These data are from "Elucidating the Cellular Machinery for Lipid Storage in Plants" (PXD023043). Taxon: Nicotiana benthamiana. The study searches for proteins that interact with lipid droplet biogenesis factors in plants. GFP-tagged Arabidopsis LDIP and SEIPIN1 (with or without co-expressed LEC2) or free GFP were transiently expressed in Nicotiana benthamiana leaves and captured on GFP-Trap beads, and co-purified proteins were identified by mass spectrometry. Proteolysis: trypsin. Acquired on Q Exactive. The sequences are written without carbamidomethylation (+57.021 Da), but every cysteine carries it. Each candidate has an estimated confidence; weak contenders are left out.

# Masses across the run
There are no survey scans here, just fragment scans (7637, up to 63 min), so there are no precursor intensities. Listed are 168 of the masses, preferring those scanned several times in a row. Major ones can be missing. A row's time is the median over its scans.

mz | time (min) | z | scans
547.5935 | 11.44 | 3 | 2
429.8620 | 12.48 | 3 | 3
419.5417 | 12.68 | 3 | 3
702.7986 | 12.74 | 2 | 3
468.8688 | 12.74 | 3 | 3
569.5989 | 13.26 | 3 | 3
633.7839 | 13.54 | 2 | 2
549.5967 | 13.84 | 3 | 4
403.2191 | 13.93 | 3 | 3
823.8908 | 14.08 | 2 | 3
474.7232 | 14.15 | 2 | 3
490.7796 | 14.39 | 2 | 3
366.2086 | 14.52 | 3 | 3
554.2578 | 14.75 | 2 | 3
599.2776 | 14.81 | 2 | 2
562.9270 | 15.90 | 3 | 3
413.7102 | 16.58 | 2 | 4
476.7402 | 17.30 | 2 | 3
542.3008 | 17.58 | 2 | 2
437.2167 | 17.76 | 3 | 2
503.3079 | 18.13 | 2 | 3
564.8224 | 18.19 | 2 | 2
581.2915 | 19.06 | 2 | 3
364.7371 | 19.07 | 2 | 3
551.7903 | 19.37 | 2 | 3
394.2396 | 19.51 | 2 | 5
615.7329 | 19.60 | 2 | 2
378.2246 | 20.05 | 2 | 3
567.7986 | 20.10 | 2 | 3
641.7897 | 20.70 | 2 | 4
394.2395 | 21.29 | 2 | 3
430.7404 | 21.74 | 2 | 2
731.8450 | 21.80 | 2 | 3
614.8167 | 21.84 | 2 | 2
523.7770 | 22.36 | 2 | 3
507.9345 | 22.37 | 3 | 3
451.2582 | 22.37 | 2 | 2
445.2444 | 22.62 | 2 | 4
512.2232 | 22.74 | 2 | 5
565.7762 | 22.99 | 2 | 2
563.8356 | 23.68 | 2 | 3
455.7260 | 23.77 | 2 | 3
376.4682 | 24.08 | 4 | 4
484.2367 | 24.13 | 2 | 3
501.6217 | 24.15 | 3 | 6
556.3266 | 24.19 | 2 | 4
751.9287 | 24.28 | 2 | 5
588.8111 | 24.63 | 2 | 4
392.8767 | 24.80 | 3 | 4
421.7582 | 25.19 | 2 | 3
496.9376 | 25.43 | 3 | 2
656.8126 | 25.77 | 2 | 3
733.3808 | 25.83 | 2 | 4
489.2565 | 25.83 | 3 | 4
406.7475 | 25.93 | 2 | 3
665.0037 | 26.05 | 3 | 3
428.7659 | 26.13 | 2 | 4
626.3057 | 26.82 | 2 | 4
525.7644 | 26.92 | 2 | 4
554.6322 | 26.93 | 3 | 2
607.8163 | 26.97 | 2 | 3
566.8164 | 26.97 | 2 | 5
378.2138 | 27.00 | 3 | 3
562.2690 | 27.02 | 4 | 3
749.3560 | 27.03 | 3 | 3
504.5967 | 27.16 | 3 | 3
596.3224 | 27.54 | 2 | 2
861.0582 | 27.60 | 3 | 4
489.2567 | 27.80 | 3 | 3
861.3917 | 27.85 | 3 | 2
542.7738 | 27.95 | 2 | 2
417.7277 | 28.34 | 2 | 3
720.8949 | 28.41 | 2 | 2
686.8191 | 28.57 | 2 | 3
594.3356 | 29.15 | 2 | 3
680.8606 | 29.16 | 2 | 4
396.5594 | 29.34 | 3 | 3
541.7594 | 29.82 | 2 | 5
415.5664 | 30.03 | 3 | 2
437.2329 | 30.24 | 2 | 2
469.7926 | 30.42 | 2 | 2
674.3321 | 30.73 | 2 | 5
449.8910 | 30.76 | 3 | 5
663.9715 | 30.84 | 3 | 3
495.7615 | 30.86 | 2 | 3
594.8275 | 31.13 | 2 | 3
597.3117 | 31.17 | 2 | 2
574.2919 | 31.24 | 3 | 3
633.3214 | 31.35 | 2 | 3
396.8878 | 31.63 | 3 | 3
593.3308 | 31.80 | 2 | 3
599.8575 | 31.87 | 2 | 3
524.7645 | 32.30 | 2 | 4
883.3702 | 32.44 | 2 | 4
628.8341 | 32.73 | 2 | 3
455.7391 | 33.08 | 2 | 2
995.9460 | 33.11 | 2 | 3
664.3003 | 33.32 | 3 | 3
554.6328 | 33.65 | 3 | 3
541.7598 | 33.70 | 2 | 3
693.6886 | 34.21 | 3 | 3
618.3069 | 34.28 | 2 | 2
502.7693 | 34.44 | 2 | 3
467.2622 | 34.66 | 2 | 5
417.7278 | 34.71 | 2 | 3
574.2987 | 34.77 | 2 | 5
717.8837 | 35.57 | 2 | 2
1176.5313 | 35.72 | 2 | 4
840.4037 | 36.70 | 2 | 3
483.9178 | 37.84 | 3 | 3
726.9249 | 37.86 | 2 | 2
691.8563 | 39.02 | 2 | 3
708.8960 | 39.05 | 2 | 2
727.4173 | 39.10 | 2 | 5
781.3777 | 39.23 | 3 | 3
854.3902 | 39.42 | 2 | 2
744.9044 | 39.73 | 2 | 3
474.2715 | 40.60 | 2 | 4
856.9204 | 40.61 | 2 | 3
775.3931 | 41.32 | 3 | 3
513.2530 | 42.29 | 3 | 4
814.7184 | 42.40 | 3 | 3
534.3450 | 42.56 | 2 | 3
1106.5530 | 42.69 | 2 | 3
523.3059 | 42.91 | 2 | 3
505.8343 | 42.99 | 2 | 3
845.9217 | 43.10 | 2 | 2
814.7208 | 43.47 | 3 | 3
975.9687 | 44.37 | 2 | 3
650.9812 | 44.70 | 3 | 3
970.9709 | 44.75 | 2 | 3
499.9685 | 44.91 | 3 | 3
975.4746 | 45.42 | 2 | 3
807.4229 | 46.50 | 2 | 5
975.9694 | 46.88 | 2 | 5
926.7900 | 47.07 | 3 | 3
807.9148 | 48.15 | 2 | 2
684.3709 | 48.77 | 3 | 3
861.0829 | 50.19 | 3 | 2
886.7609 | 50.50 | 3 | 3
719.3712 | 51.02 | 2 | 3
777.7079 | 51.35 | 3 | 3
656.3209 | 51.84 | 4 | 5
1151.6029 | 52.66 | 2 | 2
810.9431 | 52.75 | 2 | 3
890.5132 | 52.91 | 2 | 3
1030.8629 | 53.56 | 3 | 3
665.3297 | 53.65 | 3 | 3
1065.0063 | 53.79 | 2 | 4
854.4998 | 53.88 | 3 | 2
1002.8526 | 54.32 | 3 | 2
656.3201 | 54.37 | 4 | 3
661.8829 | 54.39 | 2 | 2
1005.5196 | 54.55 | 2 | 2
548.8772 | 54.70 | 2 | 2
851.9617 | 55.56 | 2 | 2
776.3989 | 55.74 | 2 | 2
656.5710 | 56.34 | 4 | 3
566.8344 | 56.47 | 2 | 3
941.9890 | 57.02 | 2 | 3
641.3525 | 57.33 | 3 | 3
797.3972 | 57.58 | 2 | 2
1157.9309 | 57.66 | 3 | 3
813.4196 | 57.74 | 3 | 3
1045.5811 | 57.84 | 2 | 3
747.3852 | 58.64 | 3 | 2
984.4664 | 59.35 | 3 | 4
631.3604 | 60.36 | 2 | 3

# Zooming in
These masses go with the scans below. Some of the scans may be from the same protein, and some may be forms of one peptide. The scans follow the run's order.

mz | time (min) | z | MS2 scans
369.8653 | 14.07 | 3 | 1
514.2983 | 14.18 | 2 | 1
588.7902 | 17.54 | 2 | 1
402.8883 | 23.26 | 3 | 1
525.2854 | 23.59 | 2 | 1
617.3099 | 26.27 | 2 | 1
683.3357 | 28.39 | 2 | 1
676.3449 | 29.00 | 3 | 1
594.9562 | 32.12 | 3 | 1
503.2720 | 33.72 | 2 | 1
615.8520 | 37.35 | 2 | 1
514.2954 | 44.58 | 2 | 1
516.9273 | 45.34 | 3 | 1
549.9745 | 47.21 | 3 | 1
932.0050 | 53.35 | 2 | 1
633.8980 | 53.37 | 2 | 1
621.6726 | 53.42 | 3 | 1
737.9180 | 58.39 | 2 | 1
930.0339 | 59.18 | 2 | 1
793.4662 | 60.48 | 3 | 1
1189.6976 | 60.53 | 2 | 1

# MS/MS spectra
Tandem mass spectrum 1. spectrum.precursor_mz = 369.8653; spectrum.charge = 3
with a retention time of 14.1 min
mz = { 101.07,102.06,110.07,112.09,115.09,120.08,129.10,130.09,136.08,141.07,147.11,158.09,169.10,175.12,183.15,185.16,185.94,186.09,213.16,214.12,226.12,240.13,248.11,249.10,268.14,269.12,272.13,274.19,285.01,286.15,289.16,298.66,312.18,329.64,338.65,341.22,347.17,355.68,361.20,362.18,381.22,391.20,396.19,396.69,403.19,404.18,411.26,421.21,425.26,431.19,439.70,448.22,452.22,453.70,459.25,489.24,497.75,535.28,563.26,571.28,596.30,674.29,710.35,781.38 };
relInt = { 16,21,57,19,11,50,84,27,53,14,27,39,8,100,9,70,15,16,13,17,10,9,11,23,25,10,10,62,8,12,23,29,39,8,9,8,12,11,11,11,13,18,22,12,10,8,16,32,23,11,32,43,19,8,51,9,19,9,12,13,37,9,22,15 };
Rank 1: IVNANHFHR
Estimated confidence: firm
Other contenders: nothing close
Interpreted peaks: {"175.12": "y1", "185.16": "a2", "110.07": "immonium H", "459.25": "y3", "120.08": "immonium F", "448.22": "y7^2", "312.18": "y2", "158.09": "y1-NH3", "596.30": "y4", "439.70": "y7-NH3^2", "298.66": "y4^2", "710.35": "y5", "497.75": "y8^2", "112.09": "immonium R-NH3", "391.20": "y6^2", "214.12": "internal-VN", "186.09": "internal-NA", "781.38": "y6", "213.16": "b2", "347.17": "y5-NH3^2", "355.68": "y5^2", "489.24": "y8-NH3^2"}

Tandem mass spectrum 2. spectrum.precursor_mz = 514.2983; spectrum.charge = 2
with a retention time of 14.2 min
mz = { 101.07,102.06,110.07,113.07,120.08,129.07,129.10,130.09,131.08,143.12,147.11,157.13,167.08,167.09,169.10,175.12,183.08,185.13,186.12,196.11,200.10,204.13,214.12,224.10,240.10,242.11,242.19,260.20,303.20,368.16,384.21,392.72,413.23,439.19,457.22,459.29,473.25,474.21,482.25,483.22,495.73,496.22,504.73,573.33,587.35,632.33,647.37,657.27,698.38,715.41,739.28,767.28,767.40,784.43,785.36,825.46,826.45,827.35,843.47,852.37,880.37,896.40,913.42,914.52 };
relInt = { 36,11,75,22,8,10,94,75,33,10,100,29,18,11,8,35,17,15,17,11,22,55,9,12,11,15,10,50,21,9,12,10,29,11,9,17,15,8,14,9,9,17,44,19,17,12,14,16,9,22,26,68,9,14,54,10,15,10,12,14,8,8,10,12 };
Rank 1: LAQQQAQIK
Estimated confidence: firm
Other contenders: nothing close
Interpreted peaks: {"147.11": "y1", "129.10": "y1-H2O", "130.09": "y1-NH3", "260.20": "y2", "101.07": "immonium Q", "157.13": "a2", "715.41": "y6", "459.29": "y4", "587.35": "y5", "826.45": "y7-NH3", "185.13": "b2", "843.47": "y7", "242.19": "y2-H2O", "698.38": "y6-NH3"}

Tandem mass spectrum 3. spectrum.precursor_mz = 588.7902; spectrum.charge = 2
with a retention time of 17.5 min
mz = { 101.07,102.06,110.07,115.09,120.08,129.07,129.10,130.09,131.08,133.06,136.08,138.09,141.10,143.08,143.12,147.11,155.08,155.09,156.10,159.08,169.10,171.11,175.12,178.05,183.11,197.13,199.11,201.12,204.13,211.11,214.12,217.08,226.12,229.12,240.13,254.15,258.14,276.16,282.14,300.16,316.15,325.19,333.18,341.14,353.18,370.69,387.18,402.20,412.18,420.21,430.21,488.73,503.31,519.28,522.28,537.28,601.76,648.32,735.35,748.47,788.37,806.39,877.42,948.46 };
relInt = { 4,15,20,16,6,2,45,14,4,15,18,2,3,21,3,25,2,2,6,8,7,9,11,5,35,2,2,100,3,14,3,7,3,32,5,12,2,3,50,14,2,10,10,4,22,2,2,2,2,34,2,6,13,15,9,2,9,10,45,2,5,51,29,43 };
Rank 1: EVAAASEVSGEK
Estimated confidence: firm
Other contenders: nothing close
Interpreted peaks: {"201.12": "a2", "806.39": "y8", "282.14": "b3-H2O", "129.10": "y1-H2O", "735.35": "y7", "948.46": "y10", "420.21": "y4", "229.12": "b2", "877.42": "y9", "147.11": "y1", "353.18": "b4-H2O", "143.08": "internal-AA", "115.09": "internal-AA-CO", "519.28": "y5", "102.06": "a1", "130.09": "y1-NH3", "300.16": "b3", "211.11": "b2-H2O", "648.32": "y6", "333.18": "y3", "171.11": "internal-VA", "159.08": "internal-AS", "217.08": "internal-SE", "788.37": "y8-H2O", "131.08": "internal-AS-CO", "143.12": "internal-VA-CO", "214.12": "internal-AAA", "276.16": "y2", "258.14": "y2-H2O", "316.15": "y3-NH3", "387.18": "internal-ASEV", "402.20": "y4-H2O", "430.21": "y9-H2O^2"}

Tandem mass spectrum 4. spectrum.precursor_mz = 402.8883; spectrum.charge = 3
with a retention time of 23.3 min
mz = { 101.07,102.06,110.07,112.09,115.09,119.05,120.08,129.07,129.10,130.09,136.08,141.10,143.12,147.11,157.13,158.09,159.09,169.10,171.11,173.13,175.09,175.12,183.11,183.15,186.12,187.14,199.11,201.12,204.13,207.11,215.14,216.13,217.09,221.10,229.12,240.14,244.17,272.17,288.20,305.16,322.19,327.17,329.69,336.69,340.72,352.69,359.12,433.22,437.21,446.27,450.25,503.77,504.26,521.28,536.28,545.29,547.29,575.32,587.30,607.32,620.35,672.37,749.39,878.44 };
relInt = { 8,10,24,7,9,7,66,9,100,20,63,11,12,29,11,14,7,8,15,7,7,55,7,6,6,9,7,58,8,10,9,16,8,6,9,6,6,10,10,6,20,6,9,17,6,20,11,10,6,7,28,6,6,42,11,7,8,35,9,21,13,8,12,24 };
Rank 1: LSKEEVAQFR
Estimated confidence: firm
Other contenders: nothing close
Interpreted peaks: {"120.08": "immonium F", "201.12": "b2", "175.12": "y1", "521.28": "y4", "450.25": "y3", "878.44": "y7", "322.19": "y2", "158.09": "y1-NH3", "620.35": "y5", "749.39": "y6", "102.06": "immonium E", "433.22": "y3-NH3", "587.30": "b5", "547.29": "y9^2", "101.07": "immonium Q", "173.13": "a2", "183.11": "b2-H2O", "112.09": "immonium R-NH3", "504.26": "y4-NH3", "305.16": "y2-NH3", "503.77": "y8^2"}

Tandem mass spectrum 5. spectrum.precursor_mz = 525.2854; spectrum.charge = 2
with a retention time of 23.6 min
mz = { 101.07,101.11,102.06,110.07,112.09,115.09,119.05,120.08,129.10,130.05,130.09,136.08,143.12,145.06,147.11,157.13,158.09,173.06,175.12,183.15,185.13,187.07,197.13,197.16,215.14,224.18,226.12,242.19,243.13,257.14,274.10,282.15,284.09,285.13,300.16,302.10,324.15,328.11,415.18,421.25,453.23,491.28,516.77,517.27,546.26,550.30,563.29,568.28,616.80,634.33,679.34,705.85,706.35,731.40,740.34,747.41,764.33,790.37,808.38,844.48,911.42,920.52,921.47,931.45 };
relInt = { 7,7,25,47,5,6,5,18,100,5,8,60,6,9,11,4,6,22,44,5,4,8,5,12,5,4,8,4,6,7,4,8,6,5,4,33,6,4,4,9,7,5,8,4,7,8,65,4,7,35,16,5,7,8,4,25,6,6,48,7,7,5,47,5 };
Rank 1: KLEEEFVR
Estimated confidence: firm
Other contenders: nothing close
Interpreted peaks: {"808.38": "y6", "921.47": "y7", "175.12": "y1", "102.06": "immonium E", "120.08": "immonium F", "679.34": "y5", "421.25": "y3", "550.30": "y4", "516.77": "prec-NH3^2", "101.11": "a1", "158.09": "y1-NH3", "790.37": "y6-H2O", "112.09": "immonium R-NH3", "242.19": "b2", "224.18": "b2-H2O"}

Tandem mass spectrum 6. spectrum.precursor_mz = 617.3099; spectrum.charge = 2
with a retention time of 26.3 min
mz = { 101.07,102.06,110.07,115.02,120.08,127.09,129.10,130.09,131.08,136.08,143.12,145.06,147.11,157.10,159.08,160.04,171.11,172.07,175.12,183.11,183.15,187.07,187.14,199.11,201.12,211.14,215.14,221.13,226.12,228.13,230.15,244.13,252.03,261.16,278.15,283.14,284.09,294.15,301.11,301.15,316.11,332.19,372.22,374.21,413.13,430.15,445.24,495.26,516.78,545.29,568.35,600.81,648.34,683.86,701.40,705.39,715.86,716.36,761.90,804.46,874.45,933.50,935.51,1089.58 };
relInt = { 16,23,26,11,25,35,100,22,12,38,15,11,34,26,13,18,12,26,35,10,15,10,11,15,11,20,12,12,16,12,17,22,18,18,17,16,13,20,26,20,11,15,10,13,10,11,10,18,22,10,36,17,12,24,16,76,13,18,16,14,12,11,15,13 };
Rank 1: NGEEVPLYANK
Estimated confidence: firm
Other contenders: nothing close
Interpreted peaks: {"129.10": "y1-H2O", "705.39": "y6", "136.08": "immonium Y", "147.11": "y1", "172.07": "b2", "301.11": "b3", "102.06": "immonium E", "244.13": "y2-NH3", "130.09": "y1-NH3", "261.16": "y2", "495.26": "y4", "332.19": "y3", "804.46": "y7", "284.09": "b3-NH3", "374.21": "internal-PLY", "430.15": "b4", "933.50": "y8", "316.11": "internal-GEE", "413.13": "b4-NH3", "445.24": "internal-PLYA"}

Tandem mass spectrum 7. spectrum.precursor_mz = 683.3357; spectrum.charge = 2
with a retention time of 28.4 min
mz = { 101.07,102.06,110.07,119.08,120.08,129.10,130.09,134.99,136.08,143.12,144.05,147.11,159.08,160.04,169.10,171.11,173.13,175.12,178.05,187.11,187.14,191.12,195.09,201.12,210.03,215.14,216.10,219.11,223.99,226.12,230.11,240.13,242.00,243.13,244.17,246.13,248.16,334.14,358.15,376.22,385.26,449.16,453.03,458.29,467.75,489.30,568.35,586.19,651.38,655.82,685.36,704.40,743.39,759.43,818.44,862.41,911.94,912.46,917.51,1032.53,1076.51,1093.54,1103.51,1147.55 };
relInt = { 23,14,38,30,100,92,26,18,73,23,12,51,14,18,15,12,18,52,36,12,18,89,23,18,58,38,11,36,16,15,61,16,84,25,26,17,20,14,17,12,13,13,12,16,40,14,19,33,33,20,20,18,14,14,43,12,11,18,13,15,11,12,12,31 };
Rank 1: AFDDVNSQLQTK
Estimated confidence: firm
Other contenders: nothing close
Interpreted peaks: {"120.08": "immonium F", "129.10": "y1-H2O", "191.12": "a2", "147.11": "y1", "818.44": "y7", "219.11": "b2", "1147.55": "y10", "130.09": "y1-NH3", "101.07": "immonium Q", "248.16": "y2", "704.40": "y6", "1032.53": "y9", "489.30": "y4", "334.14": "b3", "449.16": "b4", "917.51": "y8", "376.22": "y3"}

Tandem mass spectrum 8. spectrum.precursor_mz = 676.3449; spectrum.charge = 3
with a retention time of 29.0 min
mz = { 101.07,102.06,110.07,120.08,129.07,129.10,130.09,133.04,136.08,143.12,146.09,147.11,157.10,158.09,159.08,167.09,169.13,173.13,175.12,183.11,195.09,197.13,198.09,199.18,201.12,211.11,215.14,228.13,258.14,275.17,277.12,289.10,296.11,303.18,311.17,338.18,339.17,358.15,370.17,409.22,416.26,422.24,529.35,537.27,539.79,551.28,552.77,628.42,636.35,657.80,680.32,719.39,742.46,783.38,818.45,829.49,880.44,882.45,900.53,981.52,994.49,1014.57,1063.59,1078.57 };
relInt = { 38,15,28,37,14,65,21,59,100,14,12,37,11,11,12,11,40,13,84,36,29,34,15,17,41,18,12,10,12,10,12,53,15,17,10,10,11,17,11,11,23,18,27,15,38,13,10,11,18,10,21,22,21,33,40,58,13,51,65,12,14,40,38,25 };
Rank 1: not identified

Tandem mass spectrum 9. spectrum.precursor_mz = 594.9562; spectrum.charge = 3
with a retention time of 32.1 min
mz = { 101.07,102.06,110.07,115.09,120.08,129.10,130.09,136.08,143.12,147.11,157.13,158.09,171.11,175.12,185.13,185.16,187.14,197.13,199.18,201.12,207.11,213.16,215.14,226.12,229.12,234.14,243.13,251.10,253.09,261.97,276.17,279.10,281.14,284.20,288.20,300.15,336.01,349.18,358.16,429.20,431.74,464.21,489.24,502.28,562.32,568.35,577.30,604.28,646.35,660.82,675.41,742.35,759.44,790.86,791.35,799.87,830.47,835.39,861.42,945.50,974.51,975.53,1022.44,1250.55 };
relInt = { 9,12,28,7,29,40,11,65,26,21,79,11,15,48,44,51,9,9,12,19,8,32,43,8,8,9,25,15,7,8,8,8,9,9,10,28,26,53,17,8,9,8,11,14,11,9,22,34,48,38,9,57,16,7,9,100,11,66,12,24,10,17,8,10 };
Rank 1: LADYLTEREDIDSSR
Estimated confidence: firm
Other contenders: nothing close
Interpreted peaks: {"799.87": "y13^2", "157.13": "a2", "835.39": "y14^2", "136.08": "immonium Y", "742.35": "y12^2", "349.18": "y3", "175.12": "y1", "185.13": "b2", "215.14": "internal-LT", "660.82": "y11^2", "604.28": "y10^2", "300.15": "b3", "577.30": "y5", "201.12": "internal-DI-CO", "358.16": "internal-EDI", "251.10": "internal-DY-CO", "102.06": "immonium E", "158.09": "y1-NH3", "489.24": "y8^2", "187.14": "internal-LT-CO", "197.13": "internal-LT-H2O", "791.35": "y13-NH3^2", "279.10": "internal-DY", "229.12": "internal-DI", "464.21": "y4", "790.86": "y13-H2O^2"}

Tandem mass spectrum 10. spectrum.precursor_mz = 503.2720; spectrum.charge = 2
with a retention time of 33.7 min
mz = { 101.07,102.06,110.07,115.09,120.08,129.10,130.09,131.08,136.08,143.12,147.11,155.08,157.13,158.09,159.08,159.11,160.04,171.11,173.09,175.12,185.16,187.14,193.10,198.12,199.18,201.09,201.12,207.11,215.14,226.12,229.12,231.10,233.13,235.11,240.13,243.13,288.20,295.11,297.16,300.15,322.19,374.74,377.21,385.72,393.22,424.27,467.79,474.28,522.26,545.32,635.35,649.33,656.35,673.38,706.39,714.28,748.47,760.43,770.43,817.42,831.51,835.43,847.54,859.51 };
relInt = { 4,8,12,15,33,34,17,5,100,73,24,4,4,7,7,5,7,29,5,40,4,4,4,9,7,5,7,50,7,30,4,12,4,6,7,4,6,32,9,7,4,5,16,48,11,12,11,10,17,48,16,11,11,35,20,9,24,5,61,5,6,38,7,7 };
Rank 1: AVEAIEAFR
Estimated confidence: firm
Other contenders: nothing close
Interpreted peaks: {"143.12": "a2", "175.12": "y1", "835.43": "y7", "120.08": "immonium F", "171.11": "b2", "706.39": "y6", "522.26": "y4", "635.35": "y5", "393.22": "y3", "102.06": "immonium E", "300.15": "b3", "158.09": "y1-NH3", "817.42": "y7-H2O", "322.19": "y2"}
Likely interfering peptide: AYPQAWIR/2 at m/z 502.77, with b2 235.11, y2 288.20, y3 474.28, y4 545.32, y5 673.38, y6 770.43

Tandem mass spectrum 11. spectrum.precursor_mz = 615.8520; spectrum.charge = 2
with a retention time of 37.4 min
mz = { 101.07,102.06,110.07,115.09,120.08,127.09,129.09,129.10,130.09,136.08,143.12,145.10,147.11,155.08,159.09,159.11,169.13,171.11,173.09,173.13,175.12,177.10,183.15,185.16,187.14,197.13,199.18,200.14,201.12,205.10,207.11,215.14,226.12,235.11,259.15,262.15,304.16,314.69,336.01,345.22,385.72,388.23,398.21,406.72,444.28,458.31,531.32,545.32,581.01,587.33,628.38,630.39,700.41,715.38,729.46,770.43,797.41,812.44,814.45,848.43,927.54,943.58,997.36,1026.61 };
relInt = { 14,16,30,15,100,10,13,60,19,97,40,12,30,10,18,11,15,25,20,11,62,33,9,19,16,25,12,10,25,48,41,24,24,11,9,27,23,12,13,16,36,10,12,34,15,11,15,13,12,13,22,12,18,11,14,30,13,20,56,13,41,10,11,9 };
Rank 1: GFVLNNQIAVR
Estimated confidence: firm
Other contenders: nothing close
Interpreted peaks: {"120.08": "immonium F", "175.12": "y1", "814.45": "y7", "205.10": "b2", "927.54": "y8", "177.10": "a2", "304.16": "b3", "700.41": "y6", "345.22": "y3", "101.07": "immonium Q", "458.31": "y4", "1026.61": "y9"}

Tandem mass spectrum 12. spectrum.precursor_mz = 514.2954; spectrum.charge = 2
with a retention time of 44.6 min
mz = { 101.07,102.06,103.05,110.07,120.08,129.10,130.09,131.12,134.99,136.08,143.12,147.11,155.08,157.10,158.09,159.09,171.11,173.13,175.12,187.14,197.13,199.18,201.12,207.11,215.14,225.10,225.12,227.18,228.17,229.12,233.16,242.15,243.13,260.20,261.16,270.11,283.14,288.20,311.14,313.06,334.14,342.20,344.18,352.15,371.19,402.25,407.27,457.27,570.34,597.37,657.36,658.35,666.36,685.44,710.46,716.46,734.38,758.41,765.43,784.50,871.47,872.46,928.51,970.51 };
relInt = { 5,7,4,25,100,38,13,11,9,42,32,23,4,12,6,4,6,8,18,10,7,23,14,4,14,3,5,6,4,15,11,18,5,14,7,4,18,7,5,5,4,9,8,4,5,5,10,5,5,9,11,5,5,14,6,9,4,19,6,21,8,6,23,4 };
Rank 1: VGLTSYFLK
Estimated confidence: firm
Other contenders: nothing close
Interpreted peaks: {"120.08": "immonium F", "136.08": "immonium Y", "129.10": "a2", "143.12": "internal-GL-CO", "928.51": "y8", "147.11": "y1", "758.41": "y6", "283.14": "internal-YF-CO", "215.14": "internal-LT", "260.20": "y2", "130.09": "y1-NH3", "157.10": "b2", "657.36": "y5", "233.16": "internal-FL-CO", "187.14": "internal-LT-CO", "407.27": "y3", "197.13": "internal-LT-H2O", "261.16": "internal-FL", "171.11": "internal-GL", "371.19": "y6-NH3^2", "311.14": "internal-YF", "334.14": "internal-TSY-H2O", "352.15": "internal-TSY"}

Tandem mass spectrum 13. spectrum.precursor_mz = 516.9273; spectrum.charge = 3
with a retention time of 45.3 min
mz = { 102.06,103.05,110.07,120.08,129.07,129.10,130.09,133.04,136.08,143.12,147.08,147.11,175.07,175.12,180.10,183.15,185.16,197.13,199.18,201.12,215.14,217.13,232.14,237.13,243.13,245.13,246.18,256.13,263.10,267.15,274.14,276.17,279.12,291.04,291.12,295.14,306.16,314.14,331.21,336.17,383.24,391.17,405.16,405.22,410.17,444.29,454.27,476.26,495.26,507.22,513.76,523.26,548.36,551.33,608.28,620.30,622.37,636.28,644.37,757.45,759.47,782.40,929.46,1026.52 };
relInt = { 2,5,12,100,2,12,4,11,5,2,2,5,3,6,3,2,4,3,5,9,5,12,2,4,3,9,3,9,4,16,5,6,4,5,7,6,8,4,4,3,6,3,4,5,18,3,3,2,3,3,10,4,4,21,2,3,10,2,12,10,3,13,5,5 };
Rank 1: FFDLPFCAPAHVK
Estimated confidence: firm
Other contenders: nothing close
Interpreted peaks: {"120.08": "immonium F", "551.33": "y5", "410.17": "b3", "267.15": "a2", "782.40": "y7", "110.07": "immonium H", "129.10": "y1-H2O", "217.13": "internal-PF-CO", "133.04": "immonium C(cam)", "513.76": "y9^2", "622.37": "y6", "245.13": "internal-PF", "306.16": "internal-PAH", "383.24": "y3", "295.14": "b2", "276.17": "y5^2", "929.46": "y8", "405.22": "internal-PAHV", "147.11": "y1", "1026.52": "y9", "263.10": "internal-FD", "523.26": "b4", "130.09": "y1-NH3", "237.13": "internal-HV", "620.30": "b5", "495.26": "a4", "454.27": "y4", "246.18": "y2"}
Likely interfering peptide: SSVLEALVGR/2 at m/z 515.80, with b2 175.07, y1 175.12, y2 232.14, b3 274.14, y3 331.21, y4 444.29, y6 644.37, y7 757.45

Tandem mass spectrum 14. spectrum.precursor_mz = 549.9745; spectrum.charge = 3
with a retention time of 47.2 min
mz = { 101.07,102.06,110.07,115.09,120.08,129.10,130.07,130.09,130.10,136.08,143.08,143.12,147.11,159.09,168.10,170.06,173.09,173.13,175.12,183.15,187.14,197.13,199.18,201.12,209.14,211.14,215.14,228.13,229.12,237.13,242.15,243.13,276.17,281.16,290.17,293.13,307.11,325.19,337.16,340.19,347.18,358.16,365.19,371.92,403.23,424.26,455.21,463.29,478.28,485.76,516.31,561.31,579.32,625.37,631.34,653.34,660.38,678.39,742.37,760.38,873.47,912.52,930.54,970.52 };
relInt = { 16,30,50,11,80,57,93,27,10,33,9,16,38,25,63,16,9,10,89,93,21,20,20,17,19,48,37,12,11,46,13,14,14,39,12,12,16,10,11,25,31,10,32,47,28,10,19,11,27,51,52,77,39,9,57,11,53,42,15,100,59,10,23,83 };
Rank 1: HVQLTVPLEDLIDR
Estimated confidence: firm
Other contenders: nothing close
Interpreted peaks: {"760.38": "y6", "183.15": "internal-PL-CO", "175.12": "y1", "970.52": "y8", "561.31": "b5-H2O", "873.47": "y7", "631.34": "y5", "660.38": "b6-H2O", "516.31": "y4", "485.76": "y8^2", "110.07": "immonium H", "211.14": "internal-PL", "237.13": "b2", "678.39": "b6", "579.32": "b5", "281.16": "b5-H2O^2", "215.14": "internal-LT", "365.19": "b3", "347.18": "b3-H2O", "102.06": "immonium E", "403.23": "y3", "478.28": "b4", "340.19": "internal-PLE", "187.14": "internal-LT-CO", "197.13": "internal-VP", "455.21": "internal-PLED", "209.14": "a2", "201.12": "internal-TV", "101.07": "immonium Q", "742.37": "y6-H2O", "243.13": "internal-LE", "242.15": "internal-QL", "290.17": "b5^2", "228.13": "internal-VQ", "229.12": "internal-DL", "173.13": "internal-TV-CO", "358.16": "internal-LED"}

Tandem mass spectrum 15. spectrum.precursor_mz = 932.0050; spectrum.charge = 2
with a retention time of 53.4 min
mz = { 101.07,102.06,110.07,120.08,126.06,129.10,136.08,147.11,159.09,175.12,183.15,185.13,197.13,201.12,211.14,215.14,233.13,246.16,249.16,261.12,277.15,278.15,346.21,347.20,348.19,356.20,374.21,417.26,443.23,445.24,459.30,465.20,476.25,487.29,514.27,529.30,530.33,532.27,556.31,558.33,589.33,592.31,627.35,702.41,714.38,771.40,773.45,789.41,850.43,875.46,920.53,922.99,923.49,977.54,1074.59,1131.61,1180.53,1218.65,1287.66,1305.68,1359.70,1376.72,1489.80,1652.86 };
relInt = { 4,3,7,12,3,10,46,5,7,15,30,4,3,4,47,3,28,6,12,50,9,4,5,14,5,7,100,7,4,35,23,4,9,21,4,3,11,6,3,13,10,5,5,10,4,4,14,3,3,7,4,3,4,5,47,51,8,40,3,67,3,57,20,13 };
Rank 1: LPYLASSGPGFALLETAR
Estimated confidence: firm
Other contenders: nothing close
Interpreted peaks: {"374.21": "b3", "1305.68": "y13", "1376.72": "y14", "1131.61": "y11", "261.12": "internal-PY", "211.14": "b2", "1074.59": "y10", "136.08": "immonium Y", "1218.65": "y12", "445.24": "internal-PYLA", "183.15": "a2", "233.13": "internal-PY-CO", "459.30": "a4", "487.29": "b4", "1489.80": "y15", "175.12": "y1", "347.20": "y3", "773.45": "y7", "1652.86": "y16", "558.33": "b5", "120.08": "immonium F", "249.16": "internal-YL-CO", "530.33": "a5", "589.33": "y5", "702.41": "y6", "476.25": "y4", "277.15": "internal-YL", "356.20": "b3-H2O", "875.46": "y17^2", "532.27": "internal-PYLAS", "246.16": "y2", "348.19": "internal-YLA", "977.54": "y9", "346.21": "a3", "627.35": "b6-H2O", "920.53": "y8", "923.49": "prec-NH3^2", "185.13": "internal-LA", "714.38": "b7-H2O", "102.06": "immonium E", "922.99": "prec-H2O^2", "789.41": "b8", "1359.70": "y14-NH3"}

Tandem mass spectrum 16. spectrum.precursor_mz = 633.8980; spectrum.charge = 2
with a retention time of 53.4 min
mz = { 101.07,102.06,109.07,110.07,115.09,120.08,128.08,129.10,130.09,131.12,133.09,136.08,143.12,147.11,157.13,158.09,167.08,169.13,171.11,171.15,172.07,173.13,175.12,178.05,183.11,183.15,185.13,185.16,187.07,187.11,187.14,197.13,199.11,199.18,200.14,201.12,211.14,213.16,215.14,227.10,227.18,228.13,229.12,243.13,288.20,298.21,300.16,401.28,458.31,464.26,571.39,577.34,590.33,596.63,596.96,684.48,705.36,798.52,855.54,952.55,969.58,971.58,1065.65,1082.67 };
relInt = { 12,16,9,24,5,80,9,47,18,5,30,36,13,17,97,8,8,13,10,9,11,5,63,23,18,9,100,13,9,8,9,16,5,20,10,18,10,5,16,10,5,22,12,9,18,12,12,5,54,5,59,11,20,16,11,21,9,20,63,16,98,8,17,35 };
Rank 1: ALLNGNILGLIR
Estimated confidence: firm
Other contenders: nothing close
Interpreted peaks: {"185.13": "b2", "969.58": "y9", "157.13": "a2", "855.54": "y8", "175.12": "y1", "571.39": "y5", "458.31": "y4", "1082.67": "y10", "228.13": "internal-LN", "684.48": "y6", "199.18": "internal-LL-CO", "798.52": "y7", "288.20": "y2", "1065.65": "y10-NH3", "952.55": "y9-NH3", "143.12": "internal-LG-CO", "298.21": "b3", "172.07": "internal-NG", "171.11": "internal-LG", "200.14": "internal-LN-CO", "158.09": "y1-NH3", "401.28": "y3", "227.18": "internal-LL"}

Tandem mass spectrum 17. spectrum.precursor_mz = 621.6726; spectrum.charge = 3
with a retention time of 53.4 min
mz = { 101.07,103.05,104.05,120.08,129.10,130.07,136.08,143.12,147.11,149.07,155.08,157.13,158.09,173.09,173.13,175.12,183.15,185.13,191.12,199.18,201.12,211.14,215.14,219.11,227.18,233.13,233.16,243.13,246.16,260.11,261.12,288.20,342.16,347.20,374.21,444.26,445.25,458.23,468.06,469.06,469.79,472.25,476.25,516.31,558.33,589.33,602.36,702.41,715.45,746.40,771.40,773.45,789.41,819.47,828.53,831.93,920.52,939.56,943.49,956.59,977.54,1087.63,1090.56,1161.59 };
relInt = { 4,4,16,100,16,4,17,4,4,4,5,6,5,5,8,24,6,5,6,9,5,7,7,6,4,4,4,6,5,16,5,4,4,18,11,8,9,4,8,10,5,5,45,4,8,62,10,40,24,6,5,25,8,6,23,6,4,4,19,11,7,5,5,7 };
Same neutral mass as scan 15, in a different charge state and at about the same time. Recurring here: scan 15's y2, y3, y4, y5, y6, y7, y8 and y9.
Rank 1: LPYLASSGPGFALLETAR
Estimated confidence: firm
Other contenders: nothing close
Interpreted peaks: {"120.08": "immonium F", "589.33": "y5", "476.25": "y4", "702.41": "y6", "773.45": "y7", "175.12": "y1", "943.49": "b10", "347.20": "y3", "136.08": "immonium Y", "374.21": "b3", "445.25": "internal-PYLA", "199.18": "internal-LL-CO", "789.41": "b8", "558.33": "b5", "977.54": "y9", "211.14": "b2", "1161.59": "b12", "215.14": "internal-LE-CO", "243.13": "internal-LE", "191.12": "internal-FA-CO", "219.11": "internal-FA", "183.15": "a2", "157.13": "internal-LA-CO", "261.12": "internal-PY", "771.40": "b8-H2O", "158.09": "y1-NH3", "1090.56": "b11", "185.13": "internal-LA", "246.16": "y2", "173.09": "internal-TA", "155.08": "internal-GP", "920.52": "y8", "458.23": "y4-H2O", "227.18": "internal-LL", "233.13": "internal-PY-CO"}

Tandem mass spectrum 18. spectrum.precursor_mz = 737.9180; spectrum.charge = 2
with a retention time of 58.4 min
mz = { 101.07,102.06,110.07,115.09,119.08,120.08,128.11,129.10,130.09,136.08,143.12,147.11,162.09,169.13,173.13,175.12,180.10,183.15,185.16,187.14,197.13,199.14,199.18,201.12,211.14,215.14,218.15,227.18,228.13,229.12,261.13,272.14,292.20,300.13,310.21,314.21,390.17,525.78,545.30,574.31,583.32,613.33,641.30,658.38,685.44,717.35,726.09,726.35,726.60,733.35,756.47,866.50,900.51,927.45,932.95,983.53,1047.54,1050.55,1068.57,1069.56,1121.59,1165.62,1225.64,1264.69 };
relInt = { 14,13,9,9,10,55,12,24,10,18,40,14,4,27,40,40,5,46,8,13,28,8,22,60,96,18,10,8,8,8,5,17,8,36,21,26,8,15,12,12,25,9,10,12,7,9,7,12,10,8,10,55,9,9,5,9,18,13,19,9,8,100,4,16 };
Rank 1: not identified

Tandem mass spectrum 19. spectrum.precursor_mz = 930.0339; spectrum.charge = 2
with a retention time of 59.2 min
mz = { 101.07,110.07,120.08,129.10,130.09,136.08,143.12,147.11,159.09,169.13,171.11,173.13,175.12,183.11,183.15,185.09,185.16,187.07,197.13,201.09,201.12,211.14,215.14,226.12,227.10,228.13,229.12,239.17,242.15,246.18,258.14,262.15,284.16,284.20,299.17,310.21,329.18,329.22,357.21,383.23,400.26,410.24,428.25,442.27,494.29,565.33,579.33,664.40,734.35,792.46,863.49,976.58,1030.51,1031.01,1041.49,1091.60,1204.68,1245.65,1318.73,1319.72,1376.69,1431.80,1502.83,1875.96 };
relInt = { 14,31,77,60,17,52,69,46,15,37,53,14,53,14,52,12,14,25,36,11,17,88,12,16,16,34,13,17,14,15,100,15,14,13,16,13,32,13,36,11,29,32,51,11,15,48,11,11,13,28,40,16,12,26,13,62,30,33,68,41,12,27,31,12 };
Rank 1: SGLVALNLDLAQVATFVK
Estimated confidence: firm
Other contenders: nothing close
Interpreted peaks: {"258.14": "b3", "120.08": "immonium F", "1318.73": "y12", "1091.60": "y10", "129.10": "y1-H2O", "428.25": "b5", "565.33": "y5", "147.11": "y1", "863.49": "y8", "357.21": "b4", "410.24": "b5-H2O", "1204.68": "y11", "400.26": "a5", "792.46": "y7", "1431.80": "y13", "130.09": "y1-NH3", "299.17": "internal-ALN", "976.58": "y9", "246.18": "y2", "494.29": "y4", "101.07": "immonium Q", "329.22": "a4", "284.20": "internal-LVA", "664.40": "y6"}

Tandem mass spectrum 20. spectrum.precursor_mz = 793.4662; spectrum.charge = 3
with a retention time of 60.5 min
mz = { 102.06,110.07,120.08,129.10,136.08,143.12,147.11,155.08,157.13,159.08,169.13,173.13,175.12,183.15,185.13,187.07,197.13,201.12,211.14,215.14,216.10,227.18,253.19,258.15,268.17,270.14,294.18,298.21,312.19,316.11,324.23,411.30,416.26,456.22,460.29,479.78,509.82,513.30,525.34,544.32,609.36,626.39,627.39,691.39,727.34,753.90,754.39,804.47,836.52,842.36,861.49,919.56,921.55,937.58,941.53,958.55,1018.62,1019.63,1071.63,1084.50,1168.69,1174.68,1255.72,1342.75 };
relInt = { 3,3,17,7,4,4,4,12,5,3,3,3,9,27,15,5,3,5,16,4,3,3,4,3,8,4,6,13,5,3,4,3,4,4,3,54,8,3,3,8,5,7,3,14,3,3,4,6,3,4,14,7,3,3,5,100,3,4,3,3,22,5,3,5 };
Rank 1: LAILNTPLTVSSPIPGLFQQLR
Estimated confidence: firm
Other contenders: nothing close
Interpreted peaks: {"958.55": "y8", "479.78": "y8^2", "183.15": "internal-PL-CO", "1168.69": "y10", "120.08": "immonium F", "211.14": "internal-PL", "185.13": "b2", "861.49": "y7", "691.39": "y5", "298.21": "b3", "155.08": "internal-PG", "175.12": "y1", "544.32": "y4", "268.17": "internal-IPG", "919.56": "b9-H2O", "626.39": "b6", "294.18": "internal-TPL-H2O", "804.47": "y6", "201.12": "internal-TV", "1342.75": "y12", "157.13": "a2", "609.36": "b6-NH3", "312.19": "internal-TPL", "941.53": "y8-NH3", "416.26": "y3", "215.14": "internal-LT", "1019.63": "b10-H2O+i", "937.58": "b9", "411.30": "b4", "1071.63": "y9", "197.13": "internal-LT-H2O", "1255.72": "y11", "173.13": "internal-TV-CO", "1018.62": "b10-H2O", "216.10": "internal-NT", "525.34": "b5", "227.18": "internal-IL", "836.52": "b8"}

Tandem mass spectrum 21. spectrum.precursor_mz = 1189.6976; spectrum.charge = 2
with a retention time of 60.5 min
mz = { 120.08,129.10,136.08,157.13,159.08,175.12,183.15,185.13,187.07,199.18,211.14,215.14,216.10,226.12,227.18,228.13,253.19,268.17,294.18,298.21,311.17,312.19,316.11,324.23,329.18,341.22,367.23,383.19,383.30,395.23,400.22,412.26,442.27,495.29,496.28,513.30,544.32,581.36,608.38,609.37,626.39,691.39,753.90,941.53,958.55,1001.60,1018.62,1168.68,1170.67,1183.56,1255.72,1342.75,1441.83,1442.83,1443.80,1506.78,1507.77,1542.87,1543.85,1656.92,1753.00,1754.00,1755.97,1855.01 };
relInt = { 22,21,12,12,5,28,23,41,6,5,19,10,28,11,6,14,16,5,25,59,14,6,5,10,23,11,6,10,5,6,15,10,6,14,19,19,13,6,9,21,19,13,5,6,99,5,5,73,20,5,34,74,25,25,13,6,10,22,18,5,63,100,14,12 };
The same neutral mass as scan 20, in a different charge state and at about the same time. Shared peaks include scan 20's b6, y1, y4, y5, y8, y10, y11 and y12.
Rank 1: LAILNTPLTVSSPIPGLFQQLR
Estimated confidence: firm
Other contenders: nothing close
Interpreted peaks: {"1754.00": "y16+i", "958.55": "y8", "1342.75": "y12", "1168.68": "y10", "1753.00": "y16", "298.21": "b3", "185.13": "b2", "1255.72": "y11", "175.12": "y1", "216.10": "internal-NT", "294.18": "internal-TPL-H2O", "183.15": "internal-PL-CO", "329.18": "internal-LNT", "1542.87": "y14", "120.08": "immonium F", "211.14": "internal-PL", "626.39": "b6", "311.17": "internal-LNT-H2O", "228.13": "internal-LN", "691.39": "y5", "544.32": "y4", "157.13": "a2", "341.22": "internal-ILN", "412.26": "internal-AILN", "215.14": "internal-LT", "608.38": "b6-H2O", "227.18": "internal-IL", "442.27": "internal-ILNT", "395.23": "internal-SPIP", "312.19": "internal-TPL", "941.53": "y8-NH3", "268.17": "internal-IPG", "1018.62": "b10-H2O", "199.18": "internal-IL-CO"}

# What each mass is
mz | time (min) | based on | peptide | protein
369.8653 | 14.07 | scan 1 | IVNANHFHR | Aldehyde dehydrogenase (A0A1U7XDH2)
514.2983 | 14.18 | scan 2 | LAQQQAQIK | ATPase family AAA domain-containing protein 3-like (A0A1U7VLB2)
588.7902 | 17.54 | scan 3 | EVAAASEVSGEK | Leucine aminopeptidase 2, chloroplastic (A0A1U7Y8G1)
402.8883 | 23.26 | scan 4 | LSKEEVAQFR | Transmembrane 9 superfamily member (A0A1S4BD98)
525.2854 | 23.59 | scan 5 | KLEEEFVR | Aldehyde dehydrogenase (A0A1U7XDH2)
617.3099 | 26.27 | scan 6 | NGEEVPLYANK | a variant or close relative of Transmembrane 9 superfamily member (A0A1S4BD98)
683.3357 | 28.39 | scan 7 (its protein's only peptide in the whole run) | AFDDVNSQLQTK | ATP synthase subunit d, mitochondrial (A0A1U7V6Z7) (rests on one peptide)
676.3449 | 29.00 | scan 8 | unassigned | -
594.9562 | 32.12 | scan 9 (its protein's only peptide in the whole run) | LADYLTEREDIDSSR | Uncharacterized protein LOC104209961 (A0A1U7V5N5) (rests on one peptide)
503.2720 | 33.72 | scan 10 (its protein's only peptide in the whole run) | AVEAIEAFR | phosphoglucomutase (alpha-D-glucose-1,6-bisphosphate-dependent) (A0A1U7YKF1) (rests on one peptide)
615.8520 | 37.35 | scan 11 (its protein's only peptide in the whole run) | GFVLNNQIAVR | Uncharacterized protein LOC104229612 (A0A1U7WKT3) (rests on one peptide)
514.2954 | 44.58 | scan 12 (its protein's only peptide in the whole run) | VGLTSYFLK | Golgin candidate 6 (A0A1U7V4Z0) (rests on one peptide)
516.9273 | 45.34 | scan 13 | FFDLPFCAPAHVK | Transmembrane 9 superfamily member (A0A1S4BD98)
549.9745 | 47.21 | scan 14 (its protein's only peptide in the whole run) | HVQLTVPLEDLIDR | Monothiol glutaredoxin-S16, chloroplastic (A0A1U7XJ32) (rests on one peptide)
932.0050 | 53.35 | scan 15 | LPYLASSGPGFALLETAR | Uncharacterized protein LOC104234896 (A0A1U7XK25)
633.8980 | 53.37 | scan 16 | ALLNGNILGLIR | Aldehyde dehydrogenase (A0A1U7XDH2)
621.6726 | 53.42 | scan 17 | LPYLASSGPGFALLETAR | Uncharacterized protein LOC104234896 (A0A1U7XK25)
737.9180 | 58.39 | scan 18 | unassigned | -
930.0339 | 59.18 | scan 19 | SGLVALNLDLAQVATFVK | a variant or close relative of ATP citrate synthase (A0A1U7W6I8)
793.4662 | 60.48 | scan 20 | LAILNTPLTVSSPIPGLFQQLR | Uncharacterized protein LOC104234896 (A0A1U7XK25)
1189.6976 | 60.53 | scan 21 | LAILNTPLTVSSPIPGLFQQLR | Uncharacterized protein LOC104234896 (A0A1U7XK25)

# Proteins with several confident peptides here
- Scans 1, 5 and 16: 3 peptides of Aldehyde dehydrogenase (LOC104237629, A0A1U7XDH2, Nicotiana sylvestris). These scans cover residues 288-296, 379-386 and 461-472 of its 477 residues.
- Scans 4, 6 and 13: 3 peptides of Transmembrane 9 superfamily member (LOC107807043, A0A1S4BD98, Nicotiana tabacum) or of its close relatives.
- Scans 15, 17, 20 and 21: 2 peptides of Uncharacterized protein LOC104234896 (LOC104234896, A0A1U7XK25, Nicotiana sylvestris). These scans cover residues 227-248 and 285-302 of its 382 residues.